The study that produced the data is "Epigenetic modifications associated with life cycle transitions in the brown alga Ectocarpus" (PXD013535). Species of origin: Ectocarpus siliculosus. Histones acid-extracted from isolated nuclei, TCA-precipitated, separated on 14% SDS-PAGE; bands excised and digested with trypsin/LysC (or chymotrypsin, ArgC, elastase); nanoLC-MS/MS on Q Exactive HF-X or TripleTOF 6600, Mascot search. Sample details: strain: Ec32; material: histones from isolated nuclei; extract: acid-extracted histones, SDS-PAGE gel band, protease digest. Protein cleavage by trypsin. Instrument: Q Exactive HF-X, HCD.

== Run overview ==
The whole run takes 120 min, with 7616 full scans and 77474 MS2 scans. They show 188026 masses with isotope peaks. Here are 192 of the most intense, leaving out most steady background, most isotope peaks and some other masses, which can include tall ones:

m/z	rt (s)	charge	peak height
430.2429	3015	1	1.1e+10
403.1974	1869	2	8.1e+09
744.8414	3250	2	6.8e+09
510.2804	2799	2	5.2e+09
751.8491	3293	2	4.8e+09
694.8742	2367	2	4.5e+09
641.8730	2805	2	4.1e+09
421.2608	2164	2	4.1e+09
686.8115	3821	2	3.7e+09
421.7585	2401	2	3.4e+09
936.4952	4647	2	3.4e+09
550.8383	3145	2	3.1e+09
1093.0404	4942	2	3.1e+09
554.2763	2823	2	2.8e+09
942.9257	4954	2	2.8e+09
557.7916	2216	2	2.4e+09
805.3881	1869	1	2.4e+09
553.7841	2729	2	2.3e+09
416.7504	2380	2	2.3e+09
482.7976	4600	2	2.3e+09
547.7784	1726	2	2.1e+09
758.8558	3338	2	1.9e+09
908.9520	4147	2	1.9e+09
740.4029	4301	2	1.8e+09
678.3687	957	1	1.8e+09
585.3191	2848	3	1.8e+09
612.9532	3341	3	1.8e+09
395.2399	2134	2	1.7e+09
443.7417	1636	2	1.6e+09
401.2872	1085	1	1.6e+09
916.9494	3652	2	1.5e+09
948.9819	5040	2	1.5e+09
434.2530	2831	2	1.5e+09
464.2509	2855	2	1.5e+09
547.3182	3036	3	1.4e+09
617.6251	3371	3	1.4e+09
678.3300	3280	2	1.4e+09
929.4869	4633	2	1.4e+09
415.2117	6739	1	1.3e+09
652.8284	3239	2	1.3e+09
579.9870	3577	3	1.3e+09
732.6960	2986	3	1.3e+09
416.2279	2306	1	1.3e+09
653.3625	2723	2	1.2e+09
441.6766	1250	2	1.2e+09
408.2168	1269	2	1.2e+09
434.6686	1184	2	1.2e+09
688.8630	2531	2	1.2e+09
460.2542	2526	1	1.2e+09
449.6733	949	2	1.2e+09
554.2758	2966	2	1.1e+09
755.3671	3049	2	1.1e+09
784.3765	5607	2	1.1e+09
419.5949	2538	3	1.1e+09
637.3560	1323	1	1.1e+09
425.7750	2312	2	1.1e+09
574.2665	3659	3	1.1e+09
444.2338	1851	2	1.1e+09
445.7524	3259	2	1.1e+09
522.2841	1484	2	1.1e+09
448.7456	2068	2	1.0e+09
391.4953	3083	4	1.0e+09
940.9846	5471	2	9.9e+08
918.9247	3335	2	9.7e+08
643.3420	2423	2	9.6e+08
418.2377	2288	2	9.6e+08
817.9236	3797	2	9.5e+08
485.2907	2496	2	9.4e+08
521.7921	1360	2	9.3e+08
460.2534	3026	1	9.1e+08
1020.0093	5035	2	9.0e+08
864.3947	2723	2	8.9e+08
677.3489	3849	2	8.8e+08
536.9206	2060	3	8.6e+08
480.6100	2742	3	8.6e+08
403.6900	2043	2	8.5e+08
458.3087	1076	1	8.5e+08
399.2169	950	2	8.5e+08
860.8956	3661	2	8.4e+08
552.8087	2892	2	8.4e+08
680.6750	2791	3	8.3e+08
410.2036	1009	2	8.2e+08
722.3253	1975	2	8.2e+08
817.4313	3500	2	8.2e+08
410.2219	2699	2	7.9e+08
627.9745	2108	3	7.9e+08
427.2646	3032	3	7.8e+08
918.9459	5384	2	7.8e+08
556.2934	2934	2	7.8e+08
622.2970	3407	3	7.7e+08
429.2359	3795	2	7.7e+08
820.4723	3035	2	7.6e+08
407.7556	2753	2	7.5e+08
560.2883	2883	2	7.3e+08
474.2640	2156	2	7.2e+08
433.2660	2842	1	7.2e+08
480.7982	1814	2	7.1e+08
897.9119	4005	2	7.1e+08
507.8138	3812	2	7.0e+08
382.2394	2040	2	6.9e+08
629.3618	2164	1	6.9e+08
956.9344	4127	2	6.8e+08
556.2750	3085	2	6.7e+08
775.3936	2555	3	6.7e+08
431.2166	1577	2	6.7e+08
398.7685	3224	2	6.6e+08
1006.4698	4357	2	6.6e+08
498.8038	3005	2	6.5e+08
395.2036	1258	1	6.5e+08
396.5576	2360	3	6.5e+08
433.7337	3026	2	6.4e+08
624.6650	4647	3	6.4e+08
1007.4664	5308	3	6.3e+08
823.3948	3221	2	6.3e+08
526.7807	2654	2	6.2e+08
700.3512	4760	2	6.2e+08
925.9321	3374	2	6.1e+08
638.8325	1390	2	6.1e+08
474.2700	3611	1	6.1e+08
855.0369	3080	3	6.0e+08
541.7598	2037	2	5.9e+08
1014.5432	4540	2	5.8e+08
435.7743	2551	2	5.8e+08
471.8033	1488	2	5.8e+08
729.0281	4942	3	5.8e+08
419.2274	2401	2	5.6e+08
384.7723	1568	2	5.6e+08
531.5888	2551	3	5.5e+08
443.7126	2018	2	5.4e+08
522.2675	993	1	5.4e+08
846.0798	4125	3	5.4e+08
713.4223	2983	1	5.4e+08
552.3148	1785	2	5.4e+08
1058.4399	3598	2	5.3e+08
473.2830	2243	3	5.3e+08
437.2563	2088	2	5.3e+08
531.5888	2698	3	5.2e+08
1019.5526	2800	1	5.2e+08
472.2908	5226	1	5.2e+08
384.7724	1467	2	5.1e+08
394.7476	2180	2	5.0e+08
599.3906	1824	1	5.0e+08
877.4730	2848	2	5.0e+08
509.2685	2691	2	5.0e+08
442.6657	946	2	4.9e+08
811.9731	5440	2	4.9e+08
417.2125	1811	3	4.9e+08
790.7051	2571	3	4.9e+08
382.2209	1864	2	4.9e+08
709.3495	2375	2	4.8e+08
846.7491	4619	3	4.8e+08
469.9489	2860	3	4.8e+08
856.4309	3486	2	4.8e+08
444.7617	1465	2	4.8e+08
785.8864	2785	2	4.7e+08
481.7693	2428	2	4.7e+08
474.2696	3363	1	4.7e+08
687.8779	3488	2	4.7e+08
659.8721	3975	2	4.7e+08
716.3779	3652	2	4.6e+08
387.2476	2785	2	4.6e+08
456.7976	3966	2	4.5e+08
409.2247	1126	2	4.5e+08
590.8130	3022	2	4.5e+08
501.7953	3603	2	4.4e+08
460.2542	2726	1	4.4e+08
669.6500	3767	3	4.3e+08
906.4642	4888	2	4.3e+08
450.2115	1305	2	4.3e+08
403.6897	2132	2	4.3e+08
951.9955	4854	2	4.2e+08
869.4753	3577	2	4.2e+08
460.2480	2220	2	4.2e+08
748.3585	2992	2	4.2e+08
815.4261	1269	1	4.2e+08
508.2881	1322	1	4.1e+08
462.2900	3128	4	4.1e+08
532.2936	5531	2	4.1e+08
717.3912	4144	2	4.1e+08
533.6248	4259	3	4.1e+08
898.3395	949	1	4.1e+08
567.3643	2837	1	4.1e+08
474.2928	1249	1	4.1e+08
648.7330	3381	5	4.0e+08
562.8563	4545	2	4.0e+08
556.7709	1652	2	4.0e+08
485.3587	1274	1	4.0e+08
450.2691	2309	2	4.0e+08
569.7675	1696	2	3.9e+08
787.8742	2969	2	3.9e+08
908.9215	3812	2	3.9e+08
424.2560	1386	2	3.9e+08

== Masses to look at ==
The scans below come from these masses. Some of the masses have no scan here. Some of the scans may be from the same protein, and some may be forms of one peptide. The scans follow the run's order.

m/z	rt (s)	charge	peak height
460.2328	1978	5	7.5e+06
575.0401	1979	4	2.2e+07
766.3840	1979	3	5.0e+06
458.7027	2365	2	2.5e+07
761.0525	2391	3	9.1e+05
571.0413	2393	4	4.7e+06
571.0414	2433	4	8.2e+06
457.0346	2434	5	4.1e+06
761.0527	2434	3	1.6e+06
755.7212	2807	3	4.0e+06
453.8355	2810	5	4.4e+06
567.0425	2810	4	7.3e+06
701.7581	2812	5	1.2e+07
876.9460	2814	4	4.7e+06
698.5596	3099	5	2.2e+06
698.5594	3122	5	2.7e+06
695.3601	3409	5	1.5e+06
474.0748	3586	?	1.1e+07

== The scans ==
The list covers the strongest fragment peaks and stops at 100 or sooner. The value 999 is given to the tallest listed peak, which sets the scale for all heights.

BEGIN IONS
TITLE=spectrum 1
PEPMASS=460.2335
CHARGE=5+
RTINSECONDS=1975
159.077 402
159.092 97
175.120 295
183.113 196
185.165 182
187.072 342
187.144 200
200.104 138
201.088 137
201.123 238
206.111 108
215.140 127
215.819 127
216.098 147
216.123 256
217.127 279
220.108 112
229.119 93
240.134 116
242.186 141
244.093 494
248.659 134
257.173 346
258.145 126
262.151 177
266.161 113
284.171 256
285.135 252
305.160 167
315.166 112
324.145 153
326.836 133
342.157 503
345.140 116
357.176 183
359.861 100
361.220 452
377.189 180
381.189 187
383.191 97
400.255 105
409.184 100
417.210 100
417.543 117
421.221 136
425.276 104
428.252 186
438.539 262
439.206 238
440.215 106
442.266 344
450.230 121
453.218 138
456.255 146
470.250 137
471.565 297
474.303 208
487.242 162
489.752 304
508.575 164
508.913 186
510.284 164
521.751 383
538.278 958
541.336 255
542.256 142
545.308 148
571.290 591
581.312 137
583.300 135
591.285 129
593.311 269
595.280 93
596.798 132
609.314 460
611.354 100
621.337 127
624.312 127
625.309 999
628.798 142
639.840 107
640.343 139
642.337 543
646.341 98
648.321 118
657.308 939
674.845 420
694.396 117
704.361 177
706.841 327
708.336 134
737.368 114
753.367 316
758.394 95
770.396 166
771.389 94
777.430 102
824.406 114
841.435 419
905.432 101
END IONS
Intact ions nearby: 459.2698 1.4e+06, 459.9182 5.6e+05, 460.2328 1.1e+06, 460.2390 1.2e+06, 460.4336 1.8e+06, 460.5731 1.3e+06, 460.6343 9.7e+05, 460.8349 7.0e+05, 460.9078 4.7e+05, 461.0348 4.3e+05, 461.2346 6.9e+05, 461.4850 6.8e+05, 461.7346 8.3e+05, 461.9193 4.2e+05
Peak annotations: y1 +R at 175.120 | y2 +S at 262.151 | y3 +V at 361.220 | y4 +I at 474.303 | y5 +H at 611.354 | y6 +M(ox) at 758.394 | y7 +M(ox) at 905.432 | y7²⁺ at 453.218 | y8²⁺ +H at 521.751 | y9²⁺ +V at 571.290 | y9³⁺ at 381.189 | y10²⁺ +D at 628.798 | y11²⁺ +G at 657.308 | y11³⁺ at 438.539 | y12²⁺ +V at 706.841 | y12³⁺ at 471.565 | b2 +LK at 242.186 | b4 +EA at 442.266 | b5 +V at 541.336 | b20³⁺ at 708.336 | y6-CH4SO at 694.396 | y7-CH4SO at 841.435 | y7-CH4SO²⁺ at 421.221 | y8-CH4SO²⁺ at 489.752 | y10-CH4SO²⁺ at 596.798 | y11-CH4SO²⁺ at 625.309 | y12-CH4SO²⁺ at 674.845 | TGG internal at 216.098 | VTG-H2O internal at 240.134 | GGE internal at 244.093 | VTG internal at 258.145 | VTGG internal at 315.166 | TGGE internal at 345.140 | GDVH internal at 409.184 | KEAV internal at 428.252
Putative peptide: LKEAVTGGEVGDVHM(ox)M(ox)HIVSR (confidence 0.99)
From: Inositol 2-dehydrogenase (Esi_0022_0162, D8LIK6)

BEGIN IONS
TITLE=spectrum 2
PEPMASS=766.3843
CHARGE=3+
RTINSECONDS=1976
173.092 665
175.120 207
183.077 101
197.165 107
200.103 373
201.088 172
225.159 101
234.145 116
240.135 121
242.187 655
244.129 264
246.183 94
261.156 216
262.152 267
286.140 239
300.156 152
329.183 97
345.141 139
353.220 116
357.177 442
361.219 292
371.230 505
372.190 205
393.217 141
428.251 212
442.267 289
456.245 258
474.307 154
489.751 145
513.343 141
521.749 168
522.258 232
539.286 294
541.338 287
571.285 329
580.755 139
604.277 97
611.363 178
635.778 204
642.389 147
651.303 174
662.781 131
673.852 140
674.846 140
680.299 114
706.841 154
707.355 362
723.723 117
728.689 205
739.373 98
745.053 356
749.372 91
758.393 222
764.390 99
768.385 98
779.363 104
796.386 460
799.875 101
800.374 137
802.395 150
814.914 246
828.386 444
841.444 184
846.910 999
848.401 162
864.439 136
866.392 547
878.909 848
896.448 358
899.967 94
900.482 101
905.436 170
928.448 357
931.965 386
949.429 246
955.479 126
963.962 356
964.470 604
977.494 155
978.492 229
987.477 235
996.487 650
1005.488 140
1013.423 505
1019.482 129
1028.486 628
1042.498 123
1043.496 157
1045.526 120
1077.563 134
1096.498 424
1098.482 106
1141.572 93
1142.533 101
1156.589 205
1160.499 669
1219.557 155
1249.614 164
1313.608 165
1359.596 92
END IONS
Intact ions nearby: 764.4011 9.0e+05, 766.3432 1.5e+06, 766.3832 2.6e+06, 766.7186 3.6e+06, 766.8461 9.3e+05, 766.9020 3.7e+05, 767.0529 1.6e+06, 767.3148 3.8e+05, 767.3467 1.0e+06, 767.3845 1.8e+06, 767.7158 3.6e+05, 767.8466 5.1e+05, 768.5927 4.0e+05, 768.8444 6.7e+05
The same neutral mass as scan 1, at another charge and at about the same time. The peaks in common include scan 1's y3, y4, y5, y6, y7, y8²⁺, y9²⁺ and y12²⁺.
Peak annotations: y1 +R at 175.120 | y2 +S at 262.152 | y3 +V at 361.219 | y4 +I at 474.307 | y5 +H at 611.363 | y6 +M(ox) at 758.393 | y7 +M(ox) at 905.436 | y8 +H at 1042.498 | y8²⁺ at 521.749 | y9 +V at 1141.572 | y9²⁺ at 571.285 | y11 +GD at 1313.608 | y12²⁺ +V at 706.841 | y14²⁺ +GE at 799.875 | y15²⁺ +G at 828.386 | y16²⁺ +T at 878.909 | y17²⁺ +V at 928.448 | y18²⁺ +A at 963.962 | y19²⁺ +E at 1028.486 | y20³⁺ +K at 728.689 | b2 +LK at 242.187 | b3 +E at 371.230 | b4 +A at 442.267 | b5 +V at 541.338 | b6 +T at 642.389 | b12 at 1156.589 | y8-CH4SO at 978.492 | y8-CH4SO²⁺ at 489.751 | y9-CH4SO at 1077.563 | y9-CH4SO²⁺ at 539.286 | y11-CH4SO at 1249.614 | y12-CH4SO²⁺ at 674.846 | y15-CH4SO²⁺ at 796.386 | y16-CH4SO²⁺ at 846.910 | y17-CH4SO²⁺ at 896.448 | y18-CH4SO²⁺ at 931.965 | y19-CH4SO²⁺ at 996.487 | y19-H2O²⁺ at 1019.482 | b2-NH3 at 225.159 | b3-H2O at 353.220 | a5 at 513.343 | p-CH4SO³⁺ at 745.053 | GEV internal at 286.140 | EAV internal at 300.156 | KEA internal at 329.183 | TGGE internal at 345.141 | KEAV internal at 428.251 | y14²⁺ 13C at 800.374 | y18²⁺ 13C at 964.470 | y8 13C at 1043.496
Putative peptide: LKEAVTGGEVGDVHM(ox)M(ox)HIVSR (confidence 0.99)
From: Inositol 2-dehydrogenase (Esi_0022_0162, D8LIK6)
Apparently also in the isolation window: TAAQFM(ox)SQEEM(ox)VK (2+), giving b2 at 173.092 | b3 at 244.129 | y2 at 246.183 | b4 at 372.190 | y3 at 393.217 | y4 at 522.258 | y5 at 651.303 | y6 at 779.363 | y7 at 866.392 | y8 at 1013.423 | y9 at 1160.499 | y11 at 1359.596

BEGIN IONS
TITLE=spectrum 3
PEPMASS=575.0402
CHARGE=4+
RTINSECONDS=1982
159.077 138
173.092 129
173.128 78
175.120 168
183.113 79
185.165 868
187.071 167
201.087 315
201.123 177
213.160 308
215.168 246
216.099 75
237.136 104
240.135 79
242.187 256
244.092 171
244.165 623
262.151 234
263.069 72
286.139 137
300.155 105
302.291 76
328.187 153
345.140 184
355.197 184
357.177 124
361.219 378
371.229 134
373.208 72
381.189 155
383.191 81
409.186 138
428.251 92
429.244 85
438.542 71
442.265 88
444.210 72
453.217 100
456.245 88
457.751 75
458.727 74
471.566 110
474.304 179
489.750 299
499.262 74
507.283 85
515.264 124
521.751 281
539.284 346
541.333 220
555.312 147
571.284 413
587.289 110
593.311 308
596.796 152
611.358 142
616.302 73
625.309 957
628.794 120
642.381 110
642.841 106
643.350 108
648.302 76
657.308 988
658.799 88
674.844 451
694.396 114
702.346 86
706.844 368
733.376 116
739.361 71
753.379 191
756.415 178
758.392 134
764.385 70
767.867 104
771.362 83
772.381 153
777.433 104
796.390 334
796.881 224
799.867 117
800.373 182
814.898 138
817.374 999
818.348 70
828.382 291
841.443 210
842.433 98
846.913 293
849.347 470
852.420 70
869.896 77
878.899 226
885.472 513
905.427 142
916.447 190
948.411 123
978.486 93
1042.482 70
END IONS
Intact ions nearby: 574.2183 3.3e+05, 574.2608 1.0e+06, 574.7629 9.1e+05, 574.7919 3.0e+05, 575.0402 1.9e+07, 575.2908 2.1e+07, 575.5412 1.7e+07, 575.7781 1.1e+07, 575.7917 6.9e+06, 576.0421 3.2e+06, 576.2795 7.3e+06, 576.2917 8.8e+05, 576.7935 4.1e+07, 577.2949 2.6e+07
The same neutral mass as scan 1, at another charge and at about the same time. The peaks in common include that scan's y8²⁺, y9²⁺, y9³⁺, y10²⁺, y11²⁺, y11³⁺, y12²⁺ and y12³⁺.
Peak annotations: y1 +R at 175.120 | y2 +S at 262.151 | y3 +V at 361.219 | y4 +I at 474.304 | y5 +H at 611.358 | y6 +M(ox) at 758.392 | y7 +M(ox) at 905.427 | y7²⁺ at 453.217 | y8 +H at 1042.482 | y8²⁺ at 521.751 | y9²⁺ +V at 571.284 | y9³⁺ at 381.189 | y10²⁺ +D at 628.794 | y11²⁺ +G at 657.308 | y11³⁺ at 438.542 | y12²⁺ +V at 706.844 | y12³⁺ at 471.566 | y13²⁺ +E at 771.362 | y14²⁺ +G at 799.867 | y15²⁺ +G at 828.382 | y16²⁺ +T at 878.899 | b2 +LK at 242.187 | b3 +E at 371.229 | b4 +A at 442.265 | b5 +V at 541.333 | b6 +T at 642.381 | b8 +GG at 756.415 | b9 +E at 885.472 | y6-CH4SO at 694.396 | y7-H2O²⁺ at 444.210 | y8-CH4SO at 978.486 | y8-CH4SO²⁺ at 489.750 | y9-CH4SO²⁺ at 539.284 | y10-CH4SO²⁺ at 596.796 | y11-CH4SO²⁺ at 625.309 | y11-H2O²⁺ at 648.302 | y12-CH4SO²⁺ at 674.844 | y13-CH4SO²⁺ at 739.361 | y15-CH4SO²⁺ at 796.390 | y16-CH4SO²⁺ at 846.913 | y16-H2O²⁺ at 869.896 | TGG internal at 216.099 | GGE internal at 244.092 | GEV internal at 286.139 | EAV internal at 300.155 | TGGE internal at 345.140 | KEAV internal at 428.251 | y14²⁺ 13C at 800.373
Putative peptide: LKEAVTGGEVGDVHM(ox)M(ox)HIVSR (confidence 0.99)
From: Inositol 2-dehydrogenase (Esi_0022_0162, D8LIK6)

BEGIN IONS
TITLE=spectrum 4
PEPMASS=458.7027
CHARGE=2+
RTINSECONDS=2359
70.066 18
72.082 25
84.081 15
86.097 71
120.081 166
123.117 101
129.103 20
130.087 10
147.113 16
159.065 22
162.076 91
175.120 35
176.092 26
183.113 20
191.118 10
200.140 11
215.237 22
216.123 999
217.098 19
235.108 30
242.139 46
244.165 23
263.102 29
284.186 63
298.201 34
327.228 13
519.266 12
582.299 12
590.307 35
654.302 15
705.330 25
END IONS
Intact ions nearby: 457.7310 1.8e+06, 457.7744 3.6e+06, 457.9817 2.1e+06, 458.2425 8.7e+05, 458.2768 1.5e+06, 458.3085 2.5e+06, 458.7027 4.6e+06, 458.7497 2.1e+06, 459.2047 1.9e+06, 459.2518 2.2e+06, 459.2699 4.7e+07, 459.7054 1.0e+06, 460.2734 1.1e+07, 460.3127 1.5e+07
Peak annotations: y1 +R at 175.120 | y5 at 654.302 | b2 +FD at 263.102 | y4-CH4SO at 519.266 | y5-CH4SO at 590.307 | y6-CH4SO at 705.330 | a2 at 235.108 | F immonium at 120.081
Putative peptide: FDANFM(ox)R (confidence 0.90)
From: Inositol 2-dehydrogenase (Esi_0022_0162, D8LIK6)

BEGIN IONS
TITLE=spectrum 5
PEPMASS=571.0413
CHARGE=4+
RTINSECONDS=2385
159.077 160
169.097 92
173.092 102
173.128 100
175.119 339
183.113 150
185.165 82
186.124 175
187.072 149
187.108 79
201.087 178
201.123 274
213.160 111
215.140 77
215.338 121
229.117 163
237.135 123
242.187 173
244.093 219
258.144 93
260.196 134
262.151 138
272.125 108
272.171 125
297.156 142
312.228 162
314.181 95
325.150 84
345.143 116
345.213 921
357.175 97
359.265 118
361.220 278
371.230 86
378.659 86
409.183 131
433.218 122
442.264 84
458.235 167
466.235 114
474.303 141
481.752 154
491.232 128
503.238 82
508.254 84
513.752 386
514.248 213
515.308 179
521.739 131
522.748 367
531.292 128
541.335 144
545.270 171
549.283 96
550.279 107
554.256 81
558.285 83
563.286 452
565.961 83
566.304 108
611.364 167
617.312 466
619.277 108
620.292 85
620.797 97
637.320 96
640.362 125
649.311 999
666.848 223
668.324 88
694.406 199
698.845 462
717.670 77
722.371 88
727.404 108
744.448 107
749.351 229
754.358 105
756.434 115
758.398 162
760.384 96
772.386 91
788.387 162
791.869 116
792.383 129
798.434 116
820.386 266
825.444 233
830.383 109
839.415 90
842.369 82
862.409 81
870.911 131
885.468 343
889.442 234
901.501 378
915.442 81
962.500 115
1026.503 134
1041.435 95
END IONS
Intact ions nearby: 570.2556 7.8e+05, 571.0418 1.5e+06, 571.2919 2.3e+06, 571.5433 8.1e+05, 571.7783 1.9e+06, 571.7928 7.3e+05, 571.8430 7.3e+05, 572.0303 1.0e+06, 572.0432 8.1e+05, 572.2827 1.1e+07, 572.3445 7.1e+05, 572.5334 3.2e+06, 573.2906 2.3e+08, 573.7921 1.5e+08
Relative to scan 2, the neutral mass is about 15.99 Da lighter. Shared peaks include that scan's b4, b5, y1, y2, y3, y4, y5 and y6. Shifted by that mass, divided by the ion's charge: that scan's y7 to 889.442, y8 to 1026.503, y8²⁺ to 513.752, y9²⁺ to 563.286, y12²⁺ to 698.845.
Peak annotations: y1 +R at 175.119 | y2 +S at 262.151 | y3 +V at 361.220 | y4 +I at 474.303 | y5 +H at 611.364 | y6 +M(ox) at 758.398 | y7 +M at 889.442 | y8 +H at 1026.503 | y8²⁺ at 513.752 | y9²⁺ +V at 563.286 | y10²⁺ +D at 620.797 | y11²⁺ +G at 649.311 | y12²⁺ +V at 698.845 | y12³⁺ at 466.235 | y15²⁺ +GGE at 820.386 | y16²⁺ +T at 870.911 | b2 +LK at 242.187 | b3 +E at 371.230 | b4 +A at 442.264 | b5 +V at 541.335 | b9 at 885.468 | y7-CH4SO at 825.444 | y8-CH4SO at 962.500 | y8-CH4SO²⁺ at 481.752 | y9-CH4SO²⁺ at 531.292 | y11-CH4SO²⁺ at 617.312 | y12-CH4SO²⁺ at 666.848 | y13-H2O²⁺ at 754.358 | y15-CH4SO²⁺ at 788.387 | GGE internal at 244.093 | VTG internal at 258.144 | VGD internal at 272.125 | TGGE internal at 345.143 | GDVH internal at 409.183
Putative peptide: LKEAVTGGEVGDVHMM(ox)HIVSR (confidence 0.95)
From: Inositol 2-dehydrogenase (Esi_0022_0162, D8LIK6)

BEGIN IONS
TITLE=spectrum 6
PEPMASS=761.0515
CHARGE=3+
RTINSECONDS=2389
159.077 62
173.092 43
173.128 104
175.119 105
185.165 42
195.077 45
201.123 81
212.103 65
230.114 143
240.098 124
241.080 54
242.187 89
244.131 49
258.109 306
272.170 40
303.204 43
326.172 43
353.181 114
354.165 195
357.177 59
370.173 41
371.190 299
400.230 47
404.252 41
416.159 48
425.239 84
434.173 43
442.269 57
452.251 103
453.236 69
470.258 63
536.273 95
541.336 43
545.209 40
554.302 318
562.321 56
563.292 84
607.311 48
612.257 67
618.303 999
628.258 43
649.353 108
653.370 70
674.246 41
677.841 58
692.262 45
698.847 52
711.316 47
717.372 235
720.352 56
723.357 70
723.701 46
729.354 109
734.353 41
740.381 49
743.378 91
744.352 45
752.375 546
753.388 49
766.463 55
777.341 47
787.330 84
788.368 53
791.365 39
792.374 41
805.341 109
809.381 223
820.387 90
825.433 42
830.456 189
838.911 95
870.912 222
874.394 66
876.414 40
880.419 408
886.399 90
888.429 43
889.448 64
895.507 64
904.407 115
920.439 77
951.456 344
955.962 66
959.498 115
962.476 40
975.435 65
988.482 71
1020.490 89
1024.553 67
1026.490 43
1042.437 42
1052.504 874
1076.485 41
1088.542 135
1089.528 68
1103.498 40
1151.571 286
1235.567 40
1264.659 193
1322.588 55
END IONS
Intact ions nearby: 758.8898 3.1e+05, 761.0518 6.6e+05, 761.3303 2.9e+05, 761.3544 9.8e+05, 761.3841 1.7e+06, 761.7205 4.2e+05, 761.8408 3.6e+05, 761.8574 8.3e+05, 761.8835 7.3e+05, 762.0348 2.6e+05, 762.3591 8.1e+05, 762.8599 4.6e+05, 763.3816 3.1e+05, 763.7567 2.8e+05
The same neutral mass as scan 5, in a different charge state and at about the same time. Recurring here: that scan's b5, y1, y7, y8, y9²⁺, y12²⁺, y15²⁺ and y16²⁺.
Peak annotations: y1 +R at 175.119 | y7 at 889.448 | y8 +H at 1026.490 | y9²⁺ +V at 563.292 | y12²⁺ +VGD at 698.847 | y15²⁺ +GGE at 820.387 | y16²⁺ +T at 870.912 | y17²⁺ +V at 920.439 | y18²⁺ +A at 955.962 | y19²⁺ +E at 1020.490 | y20³⁺ +K at 723.357 | b2 +LK at 242.187 | b4 +EA at 442.269 | b5 +V at 541.336 | y6-H2O at 740.381 | y6-NH3²⁺ at 371.190 | y16-CH4SO²⁺ at 838.911 | y19-CH4SO²⁺ at 988.482 | b4-NH3 at 425.239 | b15-H2O²⁺ at 753.388
Putative peptide: LKEAVTGGEVGDVHMM(ox)HIVSR (confidence 0.50); LKEAVTGGEVGDVHM(ox)MHIVSR (confidence 0.35)
From: Inositol 2-dehydrogenase (Esi_0022_0162, D8LIK6)
Apparently also in the isolation window: TGAGM(ox)EELVPM(ox)QAR (2+), giving b2 at 159.077 | b3 at 230.114 | b5 at 434.173 | y5 at 618.303 | b7 at 692.262 | y6 at 717.372 | b8 at 805.341 | y7 at 830.456 | b9 at 904.407 | y8 at 959.498 | y9 at 1088.542

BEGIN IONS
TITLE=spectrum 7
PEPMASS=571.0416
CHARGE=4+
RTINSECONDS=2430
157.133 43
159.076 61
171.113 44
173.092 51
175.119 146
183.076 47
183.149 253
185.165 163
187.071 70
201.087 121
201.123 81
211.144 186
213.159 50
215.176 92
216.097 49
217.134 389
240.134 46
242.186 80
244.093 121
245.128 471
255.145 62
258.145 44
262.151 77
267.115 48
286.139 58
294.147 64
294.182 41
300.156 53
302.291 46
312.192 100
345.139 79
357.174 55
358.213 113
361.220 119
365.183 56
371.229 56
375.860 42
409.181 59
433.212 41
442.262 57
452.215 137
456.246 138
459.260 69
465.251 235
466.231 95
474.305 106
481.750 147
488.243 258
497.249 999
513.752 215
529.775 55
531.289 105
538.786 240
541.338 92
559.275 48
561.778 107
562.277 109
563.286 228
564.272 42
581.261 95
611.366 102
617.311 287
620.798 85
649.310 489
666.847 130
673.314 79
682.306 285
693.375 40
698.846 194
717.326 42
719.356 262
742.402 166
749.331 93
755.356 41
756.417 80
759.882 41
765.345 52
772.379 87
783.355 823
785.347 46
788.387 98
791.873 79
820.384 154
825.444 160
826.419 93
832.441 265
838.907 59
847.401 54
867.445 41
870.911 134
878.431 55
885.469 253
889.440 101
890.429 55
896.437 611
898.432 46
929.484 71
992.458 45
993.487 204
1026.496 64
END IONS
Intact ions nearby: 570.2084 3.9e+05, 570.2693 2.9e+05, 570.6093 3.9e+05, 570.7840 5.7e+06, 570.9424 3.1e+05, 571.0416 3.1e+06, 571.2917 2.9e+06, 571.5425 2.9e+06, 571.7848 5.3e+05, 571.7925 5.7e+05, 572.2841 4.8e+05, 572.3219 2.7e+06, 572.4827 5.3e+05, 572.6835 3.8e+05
Same precursor as scan 5. A modification may sit on another residue here, which would move the fragments between the two sites. Shared peaks include that scan's y8²⁺, y9²⁺, y10²⁺, y11²⁺, y12²⁺, y12³⁺, y15²⁺ and y16²⁺.
Peak annotations: y1 +R at 175.119 | y2 +S at 262.151 | y3 +V at 361.220 | y4 +I at 474.305 | y5 +H at 611.366 | y6 +M at 742.402 | y7 +M(ox) at 889.440 | y8 +H at 1026.496 | y8²⁺ at 513.752 | y9²⁺ +V at 563.286 | y9³⁺ at 375.860 | y10²⁺ +D at 620.798 | y11²⁺ +G at 649.310 | y11³⁺ at 433.212 | y12²⁺ +V at 698.846 | y12³⁺ at 466.231 | y14²⁺ +GE at 791.873 | y15²⁺ +G at 820.384 | y16²⁺ +T at 870.911 | b2 +LK at 242.186 | b3 +E at 371.229 | b4 +A at 442.262 | b5 +V at 541.338 | b8 +TGG at 756.417 | b9 +E at 885.469 | y2-NH3 at 245.128 | y7-CH4SO at 825.444 | y8-CH4SO²⁺ at 481.750 | y9-CH4SO²⁺ at 531.289 | y11-CH4SO²⁺ at 617.311 | y12-CH4SO²⁺ at 666.847 | y14-CH4SO²⁺ at 759.882 | y14-NH3²⁺ at 783.355 | y15-CH4SO²⁺ at 788.387 | y16-CH4SO²⁺ at 838.907 | TGG internal at 216.097 | VTG-H2O internal at 240.134 | GGE internal at 244.093 | VTG internal at 258.145 | GEV internal at 286.139 | EAV internal at 300.156 | TGGE internal at 345.139 | GDVH internal at 409.181
Putative peptide: LKEAVTGGEVGDVHM(ox)MHIVSR (confidence 0.95)
From: Inositol 2-dehydrogenase (Esi_0022_0162, D8LIK6)

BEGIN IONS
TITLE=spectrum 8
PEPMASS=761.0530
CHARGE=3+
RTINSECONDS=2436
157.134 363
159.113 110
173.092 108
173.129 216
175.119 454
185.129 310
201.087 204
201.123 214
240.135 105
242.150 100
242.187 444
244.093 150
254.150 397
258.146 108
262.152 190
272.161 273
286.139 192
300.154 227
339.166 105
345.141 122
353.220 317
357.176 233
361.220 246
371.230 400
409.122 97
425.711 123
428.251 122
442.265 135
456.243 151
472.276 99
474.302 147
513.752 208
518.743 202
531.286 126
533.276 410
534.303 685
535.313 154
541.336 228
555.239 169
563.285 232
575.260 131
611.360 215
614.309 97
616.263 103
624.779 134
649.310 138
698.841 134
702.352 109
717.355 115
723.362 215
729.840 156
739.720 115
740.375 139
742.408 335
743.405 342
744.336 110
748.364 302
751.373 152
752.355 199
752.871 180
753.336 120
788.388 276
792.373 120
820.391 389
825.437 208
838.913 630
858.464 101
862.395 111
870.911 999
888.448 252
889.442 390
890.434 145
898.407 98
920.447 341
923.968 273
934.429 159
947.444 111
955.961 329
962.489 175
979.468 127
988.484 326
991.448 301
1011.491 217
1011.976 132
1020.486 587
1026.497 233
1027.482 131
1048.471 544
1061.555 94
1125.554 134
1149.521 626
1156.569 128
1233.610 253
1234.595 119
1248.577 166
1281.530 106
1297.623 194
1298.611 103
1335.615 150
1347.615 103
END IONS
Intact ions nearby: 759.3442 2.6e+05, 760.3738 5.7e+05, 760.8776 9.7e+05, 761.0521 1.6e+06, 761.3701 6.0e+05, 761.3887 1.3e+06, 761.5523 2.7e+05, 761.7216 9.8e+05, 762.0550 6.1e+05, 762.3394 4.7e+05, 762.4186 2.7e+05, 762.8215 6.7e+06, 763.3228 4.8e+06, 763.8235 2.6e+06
The same neutral mass as scan 7, in a different charge state and at about the same time. Recurring here: scan 7's y7, y8, y8²⁺, y9²⁺, y11²⁺, y12²⁺, y15²⁺ and y16²⁺.
Peak annotations: y1 +R at 175.119 | y2 +S at 262.152 | y3 +V at 361.220 | y4 +I at 474.302 | y5 +H at 611.360 | y6 +M at 742.408 | y7 +M(ox) at 889.442 | y8 +H at 1026.497 | y8²⁺ at 513.752 | y9 +V at 1125.554 | y9²⁺ at 563.285 | y11 +GD at 1297.623 | y11²⁺ at 649.310 | y12²⁺ +V at 698.841 | y15²⁺ +GGE at 820.391 | y16²⁺ +T at 870.911 | y17²⁺ +V at 920.447 | y18²⁺ +A at 955.961 | y19²⁺ +E at 1020.486 | y20³⁺ +K at 723.362 | b2 +LK at 242.187 | b3 +E at 371.230 | b4 +A at 442.265 | b5 +V at 541.336 | b12 at 1156.569 | y7-CH4SO at 825.437 | y9-CH4SO²⁺ at 531.286 | y11-CH4SO at 1233.610 | y15-CH4SO²⁺ at 788.388 | y16-CH4SO²⁺ at 838.913 | y16-NH3²⁺ at 862.395 | y17-CH4SO²⁺ at 888.448 | y18-CH4SO²⁺ at 923.968 | y18-NH3²⁺ at 947.444 | y19-CH4SO²⁺ at 988.484 | y19-H2O²⁺ at 1011.491 | y19-NH3²⁺ at 1011.976 | b3-H2O at 353.220 | p-CH4SO³⁺ at 739.720 | VTG-H2O internal at 240.135 | GGE internal at 244.093 | AVT-H2O internal at 254.150 | VTG internal at 258.146 | AVT internal at 272.161 | GEV internal at 286.139 | EAV internal at 300.154 | TGGE internal at 345.141 | KEAV internal at 428.251
Putative peptide: LKEAVTGGEVGDVHM(ox)MHIVSR (confidence 0.90); LKEAVTGGEVGDVHMM(ox)HIVSR (confidence 0.05)
From: Inositol 2-dehydrogenase (Esi_0022_0162, D8LIK6)

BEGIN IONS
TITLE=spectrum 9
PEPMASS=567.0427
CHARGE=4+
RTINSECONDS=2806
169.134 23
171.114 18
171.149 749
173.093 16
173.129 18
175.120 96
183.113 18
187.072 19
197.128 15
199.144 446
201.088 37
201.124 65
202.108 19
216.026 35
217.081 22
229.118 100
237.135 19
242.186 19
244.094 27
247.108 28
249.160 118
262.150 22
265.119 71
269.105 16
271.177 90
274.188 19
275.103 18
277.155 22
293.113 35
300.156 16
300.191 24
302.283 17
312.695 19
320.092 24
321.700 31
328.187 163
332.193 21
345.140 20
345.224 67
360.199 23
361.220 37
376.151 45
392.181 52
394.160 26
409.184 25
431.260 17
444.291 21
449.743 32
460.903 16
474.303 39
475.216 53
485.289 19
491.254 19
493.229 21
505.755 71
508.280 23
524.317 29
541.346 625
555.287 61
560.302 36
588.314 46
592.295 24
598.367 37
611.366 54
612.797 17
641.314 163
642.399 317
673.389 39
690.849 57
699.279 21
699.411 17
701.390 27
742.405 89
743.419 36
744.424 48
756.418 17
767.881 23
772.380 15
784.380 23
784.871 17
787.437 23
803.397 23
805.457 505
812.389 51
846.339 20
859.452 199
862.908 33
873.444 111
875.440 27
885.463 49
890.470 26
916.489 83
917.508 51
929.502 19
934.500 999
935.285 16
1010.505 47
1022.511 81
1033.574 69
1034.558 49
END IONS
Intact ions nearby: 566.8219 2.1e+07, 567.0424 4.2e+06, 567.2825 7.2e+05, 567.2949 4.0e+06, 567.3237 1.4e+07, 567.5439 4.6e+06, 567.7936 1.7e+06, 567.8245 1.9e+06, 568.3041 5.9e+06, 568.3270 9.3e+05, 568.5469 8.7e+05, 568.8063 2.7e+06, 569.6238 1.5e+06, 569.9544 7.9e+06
Against scan 5, this peptide measures about 15.99 Da lighter. The peaks in common include scan 5's b2, b9, y1, y2, y3, y4 and y5. Shifted by that mass, divided by the ion's charge: scan 5's y6 to 742.405, y7 to 873.444, y8 to 1010.505, y8²⁺ to 505.755, y9²⁺ to 555.287.
Peak annotations: y1 +R at 175.120 | y2 +S at 262.150 | y3 +V at 361.220 | y4 +I at 474.303 | y5 +H at 611.366 | y6 +M at 742.405 | y7 +M at 873.444 | y8 +H at 1010.505 | y8²⁺ at 505.755 | y9²⁺ +V at 555.287 | y10²⁺ +D at 612.797 | y11²⁺ +G at 641.314 | y12²⁺ +V at 690.849 | y12³⁺ at 460.903 | y15²⁺ +GGE at 812.389 | y16²⁺ +T at 862.908 | b2 +LK at 242.186 | b6²⁺ at 321.700 | b7 +G at 699.411 | b8 +G at 756.418 | b9 +E at 885.463 | y15-H2O²⁺ at 803.397 | b5-NH3 at 524.317 | b6-H2O²⁺ at 312.695
Putative peptide: LKEAVTGGEVGDVHMMHIVSR (confidence 0.99)
From: Inositol 2-dehydrogenase (Esi_0022_0162, D8LIK6)
Apparently also in the isolation window: VVEYTPVAVR (2+), giving b2 at 199.144 | y2 at 274.188 | b3 at 328.187 | y3 at 345.224 | y4 at 444.291 | b4 at 491.254 | y5 at 541.346 | b5 at 592.295 | y6 at 642.399 | y7 at 805.457 | b8 at 859.452 | y8 at 934.500 | y9 at 1033.574

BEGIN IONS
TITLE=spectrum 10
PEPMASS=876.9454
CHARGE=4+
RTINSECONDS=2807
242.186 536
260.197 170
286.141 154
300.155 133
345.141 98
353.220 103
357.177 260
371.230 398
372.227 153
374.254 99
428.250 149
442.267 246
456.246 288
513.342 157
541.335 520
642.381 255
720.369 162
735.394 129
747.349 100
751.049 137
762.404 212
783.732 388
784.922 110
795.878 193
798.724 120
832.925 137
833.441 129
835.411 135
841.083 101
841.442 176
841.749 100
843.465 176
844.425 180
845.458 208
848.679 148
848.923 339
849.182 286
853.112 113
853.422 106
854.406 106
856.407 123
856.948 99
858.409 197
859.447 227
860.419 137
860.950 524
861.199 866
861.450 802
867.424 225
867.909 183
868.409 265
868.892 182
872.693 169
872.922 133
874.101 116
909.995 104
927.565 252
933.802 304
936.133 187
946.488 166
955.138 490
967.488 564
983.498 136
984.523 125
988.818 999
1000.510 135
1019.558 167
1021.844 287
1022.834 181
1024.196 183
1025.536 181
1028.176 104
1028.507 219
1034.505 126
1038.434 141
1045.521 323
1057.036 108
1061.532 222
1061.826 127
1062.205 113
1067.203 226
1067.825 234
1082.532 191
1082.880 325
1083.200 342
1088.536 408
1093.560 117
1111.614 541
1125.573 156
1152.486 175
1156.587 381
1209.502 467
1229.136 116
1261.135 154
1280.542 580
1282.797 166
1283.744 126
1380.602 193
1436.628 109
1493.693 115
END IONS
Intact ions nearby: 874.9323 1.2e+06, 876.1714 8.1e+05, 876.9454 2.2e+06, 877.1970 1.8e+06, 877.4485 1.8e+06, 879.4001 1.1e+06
Relative to scan 3, this peptide measures about 1207.62 Da heavier. Shared peaks include scan 3's b2, b3, b4, b5 and b6. Moved by the same mass, divided by the ion's charge: scan 3's y7²⁺ to 1057.036 (y18²⁺ here), y8²⁺ to 1125.573 (y19²⁺ here), y9³⁺ to 783.732 (y20³⁺ here), y11²⁺ to 1261.135 (y22²⁺ here), y11³⁺ to 841.083 (y22³⁺ here).
Peak annotations: y2 +IK at 260.197 | y10 at 1111.614 | y13²⁺ +SRD at 735.394 | y14²⁺ +V at 784.922 | y16²⁺ +HI at 909.995 | y18²⁺ +M(ox)M(ox) at 1057.036 | y19²⁺ +H at 1125.573 | y20³⁺ +V at 783.732 | y22²⁺ +GD at 1261.135 | y22³⁺ at 841.083 | y23³⁺ +V at 874.101 | y25³⁺ +GE at 936.133 | y26³⁺ +G at 955.138 | y27³⁺ +T at 988.818 | y28³⁺ +V at 1021.844 | y29³⁺ +A at 1045.521 | y30³⁺ +E at 1088.536 | y31⁴⁺ +K at 848.679 | b2 +LK at 242.186 | b3 +E at 371.230 | b4 +A at 442.267 | b5 +V at 541.335 | b6 +T at 642.381 | b12 at 1156.587 | b22³⁺ at 798.724 | b29³⁺ at 1028.176 | b30³⁺ +Y at 1082.532 | y19-CH4SO²⁺ at 1093.560 | b3-H2O at 353.220 | a5 at 513.342 | p-CH4SO⁴⁺ at 860.950 | p-NH3⁴⁺ at 872.693 | GEV internal at 286.141 | EAV internal at 300.155 | TGGE internal at 345.141 | KEAV internal at 428.250 | y31⁴⁺ 13C at 848.923 | p-CH4SO⁴⁺ 13C at 861.199 | p-CH4SO⁴⁺ 13C2 at 861.450 | b29³⁺ 13C at 1028.507
Putative peptide: LKEAVTGGEVGDVHM(ox)M(ox)HIVSRDPSPPPVNYIK (confidence 0.99)
From: Inositol 2-dehydrogenase (Esi_0022_0162, D8LIK6)

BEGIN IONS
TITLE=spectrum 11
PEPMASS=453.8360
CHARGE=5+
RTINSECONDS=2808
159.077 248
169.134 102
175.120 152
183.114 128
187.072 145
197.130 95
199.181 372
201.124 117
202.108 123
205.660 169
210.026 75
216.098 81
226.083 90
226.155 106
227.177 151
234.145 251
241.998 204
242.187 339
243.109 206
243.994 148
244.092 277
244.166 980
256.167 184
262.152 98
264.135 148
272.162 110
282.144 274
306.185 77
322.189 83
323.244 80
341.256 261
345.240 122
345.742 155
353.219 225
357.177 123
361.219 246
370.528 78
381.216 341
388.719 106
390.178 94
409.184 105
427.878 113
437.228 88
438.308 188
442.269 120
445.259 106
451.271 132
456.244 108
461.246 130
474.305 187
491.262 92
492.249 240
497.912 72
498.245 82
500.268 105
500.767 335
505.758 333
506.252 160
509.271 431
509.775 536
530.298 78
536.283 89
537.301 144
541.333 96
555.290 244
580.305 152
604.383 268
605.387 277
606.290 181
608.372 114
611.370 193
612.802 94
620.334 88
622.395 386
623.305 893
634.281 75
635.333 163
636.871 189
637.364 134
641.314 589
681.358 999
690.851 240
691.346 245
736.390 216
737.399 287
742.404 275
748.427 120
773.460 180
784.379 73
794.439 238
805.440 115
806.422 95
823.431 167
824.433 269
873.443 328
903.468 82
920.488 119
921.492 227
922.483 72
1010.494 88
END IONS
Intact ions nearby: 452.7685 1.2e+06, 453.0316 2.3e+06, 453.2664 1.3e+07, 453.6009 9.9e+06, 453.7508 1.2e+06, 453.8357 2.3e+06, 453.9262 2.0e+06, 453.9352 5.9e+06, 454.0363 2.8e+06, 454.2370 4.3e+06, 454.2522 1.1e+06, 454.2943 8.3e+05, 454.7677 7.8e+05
The same neutral mass as scan 9, at another charge and at about the same time. Recurring here: scan 9's y6, y7, y8, y8²⁺, y9²⁺, y10²⁺, y11²⁺ and y12²⁺.
Peak annotations: y1 +R at 175.120 | y2 +S at 262.152 | y3 +V at 361.219 | y4 +I at 474.305 | y5 +H at 611.370 | y5²⁺ at 306.185 | y6 +M at 742.404 | y7 +M at 873.443 | y7²⁺ at 437.228 | y8 +H at 1010.494 | y8²⁺ at 505.758 | y9²⁺ +V at 555.290 | y9³⁺ at 370.528 | y10²⁺ +D at 612.802 | y11²⁺ +G at 641.314 | y11³⁺ at 427.878 | y12²⁺ +V at 690.851 | b2 +LK at 242.187 | b4 +EA at 442.269 | b5 +V at 541.333 | b3-H2O at 353.219 | TGG internal at 216.098 | GGE-H2O internal at 226.083 | GGE internal at 244.092 | AVT internal at 272.162 | GDVH internal at 409.184
Putative peptide: LKEAVTGGEVGDVHMMHIVSR (confidence 0.99)
From: Inositol 2-dehydrogenase (Esi_0022_0162, D8LIK6)
Apparently also in the isolation window: LKVPPSINQFSK (3+), giving y2 at 234.145 | b3 at 341.256 | y3 at 381.216 | b4 at 438.308 | y4 at 509.271 | b6 at 622.395 | y7 at 823.431 | y8 at 920.488

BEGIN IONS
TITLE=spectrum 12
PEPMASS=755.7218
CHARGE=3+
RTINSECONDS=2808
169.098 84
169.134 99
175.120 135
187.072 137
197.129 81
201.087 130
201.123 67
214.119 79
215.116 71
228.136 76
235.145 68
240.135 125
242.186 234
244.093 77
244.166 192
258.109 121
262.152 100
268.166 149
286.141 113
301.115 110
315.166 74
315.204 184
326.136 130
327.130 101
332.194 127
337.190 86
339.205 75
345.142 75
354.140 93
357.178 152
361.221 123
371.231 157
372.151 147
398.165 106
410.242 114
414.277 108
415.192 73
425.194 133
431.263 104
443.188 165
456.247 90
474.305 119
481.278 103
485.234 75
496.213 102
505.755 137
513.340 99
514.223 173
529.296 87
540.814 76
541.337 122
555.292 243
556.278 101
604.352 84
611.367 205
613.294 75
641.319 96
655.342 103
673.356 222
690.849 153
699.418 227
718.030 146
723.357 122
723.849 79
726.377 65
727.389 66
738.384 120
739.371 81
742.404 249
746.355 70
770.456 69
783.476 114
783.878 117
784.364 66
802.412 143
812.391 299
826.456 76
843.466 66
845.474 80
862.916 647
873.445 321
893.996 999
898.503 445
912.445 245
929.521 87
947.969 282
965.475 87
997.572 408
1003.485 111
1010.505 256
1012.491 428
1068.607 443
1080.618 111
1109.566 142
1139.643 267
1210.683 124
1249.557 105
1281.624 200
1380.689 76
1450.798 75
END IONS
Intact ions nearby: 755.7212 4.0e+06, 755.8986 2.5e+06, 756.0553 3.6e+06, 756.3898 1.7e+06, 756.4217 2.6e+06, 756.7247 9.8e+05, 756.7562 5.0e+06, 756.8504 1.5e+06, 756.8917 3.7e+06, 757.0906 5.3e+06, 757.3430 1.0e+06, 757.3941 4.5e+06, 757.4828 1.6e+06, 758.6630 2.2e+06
Same neutral mass as scan 11, in a different charge state and at about the same time. The peaks in common include that scan's y5, y6, y7, y8, y8²⁺, y9²⁺, y11²⁺ and y12²⁺.
Peak annotations: y1 +R at 175.120 | y2 +S at 262.152 | y3 +V at 361.221 | y4 +I at 474.305 | y5 +H at 611.367 | y6 +M at 742.404 | y7 +M at 873.445 | y8 +H at 1010.505 | y8²⁺ at 505.755 | y9 +V at 1109.566 | y9²⁺ at 555.292 | y11 +GD at 1281.624 | y11²⁺ at 641.319 | y12 +V at 1380.689 | y12²⁺ at 690.849 | y14²⁺ +GE at 783.878 | y15²⁺ +G at 812.391 | y16²⁺ +T at 862.916 | y17²⁺ +V at 912.445 | y18²⁺ +A at 947.969 | y19²⁺ +E at 1012.491 | y20³⁺ +K at 718.030 | b2 +LK at 242.186 | b3 +E at 371.231 | b5 +AV at 541.337 | y19-H2O²⁺ at 1003.485 | GGE internal at 244.093 | GEV internal at 286.141 | VTGG internal at 315.166 | TGGE internal at 345.142
Putative peptide: LKEAVTGGEVGDVHMMHIVSR (confidence 0.99)
From: Inositol 2-dehydrogenase (Esi_0022_0162, D8LIK6)
Apparently also in the isolation window: GGGEAAAVDAQAVVAPK (2+), giving y2 at 244.166 | b4 at 301.115 | y3 at 315.204 | b5 at 372.151 | b6 at 443.188 | y5 at 513.340 | b7 at 514.223 | b8 at 613.294 | y8 at 783.476 | y9 at 898.503 | y10 at 997.572 | y11 at 1068.607 | y12 at 1139.643 | y13 at 1210.683

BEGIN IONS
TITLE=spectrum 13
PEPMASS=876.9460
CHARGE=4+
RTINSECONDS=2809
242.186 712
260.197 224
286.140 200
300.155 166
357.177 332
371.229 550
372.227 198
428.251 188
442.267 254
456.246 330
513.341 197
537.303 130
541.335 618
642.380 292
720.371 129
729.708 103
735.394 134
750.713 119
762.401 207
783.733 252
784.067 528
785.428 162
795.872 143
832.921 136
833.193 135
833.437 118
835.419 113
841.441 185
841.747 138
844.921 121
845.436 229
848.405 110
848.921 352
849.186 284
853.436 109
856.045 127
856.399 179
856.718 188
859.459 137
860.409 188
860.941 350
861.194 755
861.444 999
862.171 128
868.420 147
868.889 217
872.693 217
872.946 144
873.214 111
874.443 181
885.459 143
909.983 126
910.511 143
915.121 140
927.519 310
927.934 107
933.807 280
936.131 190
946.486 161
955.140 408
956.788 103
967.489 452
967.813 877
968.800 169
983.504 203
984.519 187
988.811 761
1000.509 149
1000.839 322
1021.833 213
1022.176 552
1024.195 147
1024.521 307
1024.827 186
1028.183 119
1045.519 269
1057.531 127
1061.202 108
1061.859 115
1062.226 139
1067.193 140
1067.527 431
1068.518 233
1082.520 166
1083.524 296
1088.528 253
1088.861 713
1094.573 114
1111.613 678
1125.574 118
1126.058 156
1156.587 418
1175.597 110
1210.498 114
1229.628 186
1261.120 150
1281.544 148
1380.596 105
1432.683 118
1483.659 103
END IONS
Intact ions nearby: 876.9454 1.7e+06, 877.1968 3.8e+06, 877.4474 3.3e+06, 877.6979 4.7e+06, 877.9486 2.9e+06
Same precursor as scan 10 and at about the same time. Shared peaks include that scan's y20³⁺, y22²⁺, y25³⁺, y26³⁺, y27³⁺, y28³⁺, y29³⁺ and y30³⁺.
Peak annotations: y2 +IK at 260.197 | y4 +NY at 537.303 | y8 at 927.519 | y10 +PS at 1111.613 | y13²⁺ +SRD at 735.394 | y16²⁺ +HIV at 909.983 | y17²⁺ +M(ox) at 983.504 | y19²⁺ +HM(ox) at 1125.574 | y19³⁺ at 750.713 | y20³⁺ +V at 783.733 | y22²⁺ +GD at 1261.120 | y25³⁺ +GEV at 936.131 | y26³⁺ +G at 955.140 | y27³⁺ +T at 988.811 | y28³⁺ +V at 1021.833 | y29³⁺ +A at 1045.519 | y30³⁺ +E at 1088.528 | b2 +LK at 242.186 | b3 +E at 371.229 | b4 +A at 442.267 | b5 +V at 541.335 | b6 +T at 642.380 | b9 +GGE at 885.459 | b10 +V at 984.519 | b12 +GD at 1156.587 | b29³⁺ at 1028.183 | b30³⁺ +Y at 1082.520 | y8-NH3 at 910.511 | y10-NH3 at 1094.573 | b11-NH3 at 1024.521 | a5 at 513.341 | p-CH4SO⁴⁺ at 860.941 | p-NH3⁴⁺ at 872.693 | GEV internal at 286.140 | EAV internal at 300.155 | KEAV internal at 428.251 | y20³⁺ 13C at 784.067 | p-CH4SO⁴⁺ 13C at 861.194 | p-CH4SO⁴⁺ 13C2 at 861.444 | p-NH3⁴⁺ 13C at 872.946 | y28³⁺ 13C at 1022.176 | y30³⁺ 13C at 1088.861
Putative peptide: LKEAVTGGEVGDVHM(ox)M(ox)HIVSRDPSPPPVNYIK (confidence 0.99)
From: Inositol 2-dehydrogenase (Esi_0022_0162, D8LIK6)

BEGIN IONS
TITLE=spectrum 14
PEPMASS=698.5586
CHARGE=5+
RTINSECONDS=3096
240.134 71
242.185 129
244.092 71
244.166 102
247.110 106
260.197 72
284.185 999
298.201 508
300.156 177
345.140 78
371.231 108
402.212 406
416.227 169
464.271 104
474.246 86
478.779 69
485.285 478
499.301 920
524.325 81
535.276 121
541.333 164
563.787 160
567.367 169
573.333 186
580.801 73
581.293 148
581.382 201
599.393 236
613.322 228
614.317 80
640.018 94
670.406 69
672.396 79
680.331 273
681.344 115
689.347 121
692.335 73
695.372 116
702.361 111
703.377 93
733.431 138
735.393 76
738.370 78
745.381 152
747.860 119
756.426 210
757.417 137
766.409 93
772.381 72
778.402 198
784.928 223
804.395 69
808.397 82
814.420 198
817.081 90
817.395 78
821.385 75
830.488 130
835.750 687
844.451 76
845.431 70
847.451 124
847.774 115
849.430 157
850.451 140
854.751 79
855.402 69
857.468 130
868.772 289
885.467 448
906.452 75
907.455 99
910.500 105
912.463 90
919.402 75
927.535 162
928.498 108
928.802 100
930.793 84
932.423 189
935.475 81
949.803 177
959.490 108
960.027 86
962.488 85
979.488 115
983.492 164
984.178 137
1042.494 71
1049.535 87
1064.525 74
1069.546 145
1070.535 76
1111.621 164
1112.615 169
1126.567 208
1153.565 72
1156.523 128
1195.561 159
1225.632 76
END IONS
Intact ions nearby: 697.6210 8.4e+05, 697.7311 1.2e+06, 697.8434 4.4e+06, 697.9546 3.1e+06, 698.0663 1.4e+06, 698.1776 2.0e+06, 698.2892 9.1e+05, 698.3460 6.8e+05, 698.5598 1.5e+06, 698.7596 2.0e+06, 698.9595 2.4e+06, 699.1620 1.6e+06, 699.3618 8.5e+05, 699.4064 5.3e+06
Against scan 10, the neutral mass is about 16.00 Da lighter. Recurring here: that scan's b2, b3, b5, y2, y10, y13²⁺ and y14²⁺. Shifted by that mass, divided by the ion's charge: scan 10's y20³⁺ to 778.402, y22³⁺ to 835.750, y23³⁺ to 868.772, y25³⁺ to 930.793, y26³⁺ to 949.803.
Peak annotations: y2 +IK at 260.197 | y6 at 733.431 | y7 +P at 830.488 | y8 +P at 927.535 | y8²⁺ at 464.271 | y10 +PS at 1111.621 | y13²⁺ +SRD at 735.393 | y14²⁺ +V at 784.928 | y19³⁺ at 745.381 | y20³⁺ +V at 778.402 | y22³⁺ +GD at 835.750 | y23³⁺ +V at 868.772 | y25³⁺ +GE at 930.793 | y26³⁺ +G at 949.803 | y27³⁺ +T at 983.492 | b2 +LK at 242.185 | b3 +E at 371.231 | b5 +AV at 541.333 | b8 +TGG at 756.426 | b9 +E at 885.467 | b24³⁺ at 854.751 | y8-NH3 at 910.500 | GGE internal at 244.092 | EAV internal at 300.156 | TGGE internal at 345.140 | y10 13C at 1112.615
Putative peptide: LKEAVTGGEVGDVHM(ox)MHIVSRDPSPPPVNYIK (confidence 0.50); LKEAVTGGEVGDVHMM(ox)HIVSRDPSPPPVNYIK (confidence 0.45)
From: Inositol 2-dehydrogenase (Esi_0022_0162, D8LIK6)

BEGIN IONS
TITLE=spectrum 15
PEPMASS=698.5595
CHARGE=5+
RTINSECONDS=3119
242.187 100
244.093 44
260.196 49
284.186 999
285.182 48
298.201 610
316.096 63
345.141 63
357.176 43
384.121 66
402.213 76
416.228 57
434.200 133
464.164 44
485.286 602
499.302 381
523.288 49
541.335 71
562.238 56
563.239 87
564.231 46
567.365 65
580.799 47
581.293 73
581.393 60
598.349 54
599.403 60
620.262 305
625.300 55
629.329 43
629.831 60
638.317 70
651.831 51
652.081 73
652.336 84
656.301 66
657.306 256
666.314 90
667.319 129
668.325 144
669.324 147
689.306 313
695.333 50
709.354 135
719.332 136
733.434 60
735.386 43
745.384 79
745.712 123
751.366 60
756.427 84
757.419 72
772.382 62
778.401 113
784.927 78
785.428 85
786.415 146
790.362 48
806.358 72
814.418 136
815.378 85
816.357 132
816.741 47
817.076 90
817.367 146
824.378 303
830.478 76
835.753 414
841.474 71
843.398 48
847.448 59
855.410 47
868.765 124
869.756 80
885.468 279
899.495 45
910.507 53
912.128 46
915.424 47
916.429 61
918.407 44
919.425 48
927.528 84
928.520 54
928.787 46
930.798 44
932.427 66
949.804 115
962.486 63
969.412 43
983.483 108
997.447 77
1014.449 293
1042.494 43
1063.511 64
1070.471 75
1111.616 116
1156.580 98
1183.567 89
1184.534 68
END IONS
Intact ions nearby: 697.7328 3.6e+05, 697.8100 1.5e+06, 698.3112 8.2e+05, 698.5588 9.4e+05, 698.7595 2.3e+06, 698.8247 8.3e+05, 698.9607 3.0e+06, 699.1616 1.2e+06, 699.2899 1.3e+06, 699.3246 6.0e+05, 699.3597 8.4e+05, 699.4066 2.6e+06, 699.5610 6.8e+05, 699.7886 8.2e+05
Relative to scan 10, this peptide measures about 15.99 Da lighter. Recurring here: scan 10's b2, b5, b12, y2, y10, y13²⁺ and y14²⁺. Shifted by that mass, divided by the ion's charge: scan 10's y20³⁺ to 778.401, y22³⁺ to 835.753, y23³⁺ to 868.765, y25³⁺ to 930.798, y26³⁺ to 949.804.
Peak annotations: y2 +IK at 260.196 | y6 at 733.434 | y7 +P at 830.478 | y8 +P at 927.528 | y10 +PS at 1111.616 | y13²⁺ +SRD at 735.386 | y14²⁺ +V at 784.927 | y15²⁺ +I at 841.474 | y19³⁺ at 745.384 | y20³⁺ +V at 778.401 | y21³⁺ +D at 816.741 | y22³⁺ +G at 835.753 | y23³⁺ +V at 868.765 | y25³⁺ +GE at 930.798 | y26³⁺ +G at 949.804 | y27³⁺ +T at 983.483 | b2 +LK at 242.187 | b5 +EAV at 541.335 | b8 +TGG at 756.427 | b9 +E at 885.468 | b12 +VGD at 1156.580 | y8-NH3 at 910.507 | GGE internal at 244.093 | TGGE internal at 345.141 | y19³⁺ 13C at 745.712 | y14²⁺ 13C at 785.428 | y21³⁺ 13C at 817.076
Putative peptide: LKEAVTGGEVGDVHM(ox)MHIVSRDPSPPPVNYIK (confidence 0.55); LKEAVTGGEVGDVHMM(ox)HIVSRDPSPPPVNYIK (confidence 0.45)
From: Inositol 2-dehydrogenase (Esi_0022_0162, D8LIK6)

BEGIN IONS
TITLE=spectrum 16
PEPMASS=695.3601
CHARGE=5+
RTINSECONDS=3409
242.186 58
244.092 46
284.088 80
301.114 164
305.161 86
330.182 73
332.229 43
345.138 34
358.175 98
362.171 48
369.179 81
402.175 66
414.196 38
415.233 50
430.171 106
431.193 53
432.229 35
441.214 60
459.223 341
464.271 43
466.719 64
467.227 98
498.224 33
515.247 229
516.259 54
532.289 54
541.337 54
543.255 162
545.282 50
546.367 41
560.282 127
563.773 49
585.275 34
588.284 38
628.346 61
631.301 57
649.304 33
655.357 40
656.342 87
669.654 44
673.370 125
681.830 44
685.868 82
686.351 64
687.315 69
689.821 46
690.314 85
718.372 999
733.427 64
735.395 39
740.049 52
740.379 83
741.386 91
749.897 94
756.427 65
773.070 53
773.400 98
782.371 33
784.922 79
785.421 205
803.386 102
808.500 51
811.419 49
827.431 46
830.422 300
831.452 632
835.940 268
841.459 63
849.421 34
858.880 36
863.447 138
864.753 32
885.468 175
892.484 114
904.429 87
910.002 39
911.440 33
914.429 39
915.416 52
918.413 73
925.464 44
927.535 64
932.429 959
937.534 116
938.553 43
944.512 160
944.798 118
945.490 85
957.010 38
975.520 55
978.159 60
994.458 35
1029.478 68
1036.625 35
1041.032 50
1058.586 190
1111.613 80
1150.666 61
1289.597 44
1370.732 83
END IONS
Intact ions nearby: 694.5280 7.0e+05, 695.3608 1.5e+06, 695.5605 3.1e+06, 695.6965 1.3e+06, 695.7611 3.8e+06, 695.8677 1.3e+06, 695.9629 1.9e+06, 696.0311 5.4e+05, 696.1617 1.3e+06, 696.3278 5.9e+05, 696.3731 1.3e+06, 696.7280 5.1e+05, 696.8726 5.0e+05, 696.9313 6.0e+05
Relative to scan 10, the neutral mass is about 31.99 Da lighter. Recurring here: scan 10's b2, b5, y10, y13²⁺, y14²⁺ and y16²⁺. Moved by the same mass, divided by the ion's charge: scan 10's y18²⁺ to 1041.032, y20³⁺ to 773.070, y22³⁺ to 830.422, y23³⁺ to 863.447, y25³⁺ to 925.464.
Peak annotations: y6 at 733.427 | y8 +PP at 927.535 | y8²⁺ at 464.271 | y10 +PS at 1111.613 | y13²⁺ +SRD at 735.395 | y14²⁺ +V at 784.922 | y15²⁺ +I at 841.459 | y16²⁺ +H at 910.002 | y17²⁺ +M at 975.520 | y18²⁺ +M at 1041.032 | y19³⁺ +H at 740.049 | y20³⁺ +V at 773.070 | y21³⁺ +D at 811.419 | y22³⁺ +G at 830.422 | y23³⁺ +V at 863.447 | y25³⁺ +GE at 925.464 | y27³⁺ +TG at 978.159 | b2 +LK at 242.186 | b5 +EAV at 541.337 | b8 +TGG at 756.427 | b9 +E at 885.468 | b24³⁺ at 849.421 | y19³⁺ 13C at 740.379 | y20³⁺ 13C at 773.400
Putative peptide: LKEAVTGGEVGDVHMMHIVSRDPSPPPVNYIK (confidence 0.99)
From: Inositol 2-dehydrogenase (Esi_0022_0162, D8LIK6)
Apparently also in the isolation window: GNELTAQGYNVEYVTIGKK (3+), giving b3 at 301.114 | y3 at 332.229 | b5 at 515.247 | y5 at 546.367 | y7 at 808.500 | y8 at 937.534 | y12 at 1370.732

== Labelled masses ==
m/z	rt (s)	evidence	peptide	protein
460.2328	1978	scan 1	LKEAVTGGEVGDVHM(ox)M(ox)HIVSR	Inositol 2-dehydrogenase (D8LIK6)
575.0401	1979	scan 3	LKEAVTGGEVGDVHM(ox)M(ox)HIVSR	Inositol 2-dehydrogenase (D8LIK6)
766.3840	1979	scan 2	LKEAVTGGEVGDVHM(ox)M(ox)HIVSR	Inositol 2-dehydrogenase (D8LIK6)
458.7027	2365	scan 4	FDANFM(ox)R	Inositol 2-dehydrogenase (D8LIK6)
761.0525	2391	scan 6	LKEAVTGGEVGDVHMM(ox)HIVSR (site uncertain)	Inositol 2-dehydrogenase (D8LIK6)
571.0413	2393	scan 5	LKEAVTGGEVGDVHMM(ox)HIVSR	Inositol 2-dehydrogenase (D8LIK6)
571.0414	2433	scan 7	LKEAVTGGEVGDVHM(ox)MHIVSR	Inositol 2-dehydrogenase (D8LIK6)
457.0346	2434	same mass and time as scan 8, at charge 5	LKEAVTGGEVGDVHM(ox)MHIVSR (site uncertain)	Inositol 2-dehydrogenase (D8LIK6)
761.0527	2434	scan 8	LKEAVTGGEVGDVHM(ox)MHIVSR (site uncertain)	Inositol 2-dehydrogenase (D8LIK6)
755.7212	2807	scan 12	LKEAVTGGEVGDVHMMHIVSR	Inositol 2-dehydrogenase (D8LIK6)
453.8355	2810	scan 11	LKEAVTGGEVGDVHMMHIVSR	Inositol 2-dehydrogenase (D8LIK6)
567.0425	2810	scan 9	LKEAVTGGEVGDVHMMHIVSR	Inositol 2-dehydrogenase (D8LIK6)
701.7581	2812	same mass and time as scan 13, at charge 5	LKEAVTGGEVGDVHM(ox)M(ox)HIVSRDPSPPPVNYIK	Inositol 2-dehydrogenase (D8LIK6)
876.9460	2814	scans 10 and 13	LKEAVTGGEVGDVHM(ox)M(ox)HIVSRDPSPPPVNYIK	Inositol 2-dehydrogenase (D8LIK6)
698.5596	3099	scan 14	LKEAVTGGEVGDVHM(ox)MHIVSRDPSPPPVNYIK (site uncertain)	Inositol 2-dehydrogenase (D8LIK6)
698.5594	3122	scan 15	LKEAVTGGEVGDVHM(ox)MHIVSRDPSPPPVNYIK (site uncertain)	Inositol 2-dehydrogenase (D8LIK6)
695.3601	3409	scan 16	LKEAVTGGEVGDVHMMHIVSRDPSPPPVNYIK	Inositol 2-dehydrogenase (D8LIK6)
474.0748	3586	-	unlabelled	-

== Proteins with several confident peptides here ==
- Scans 1, 2, 3, 4, 5, 6, 7, 8, 9, 10, 11, 12, 13, 14, 15 and 16: 3 peptides of Inositol 2-dehydrogenase (Esi_0022_0162, D8LIK6). These scans cover residues 128-166 of its 337 residues.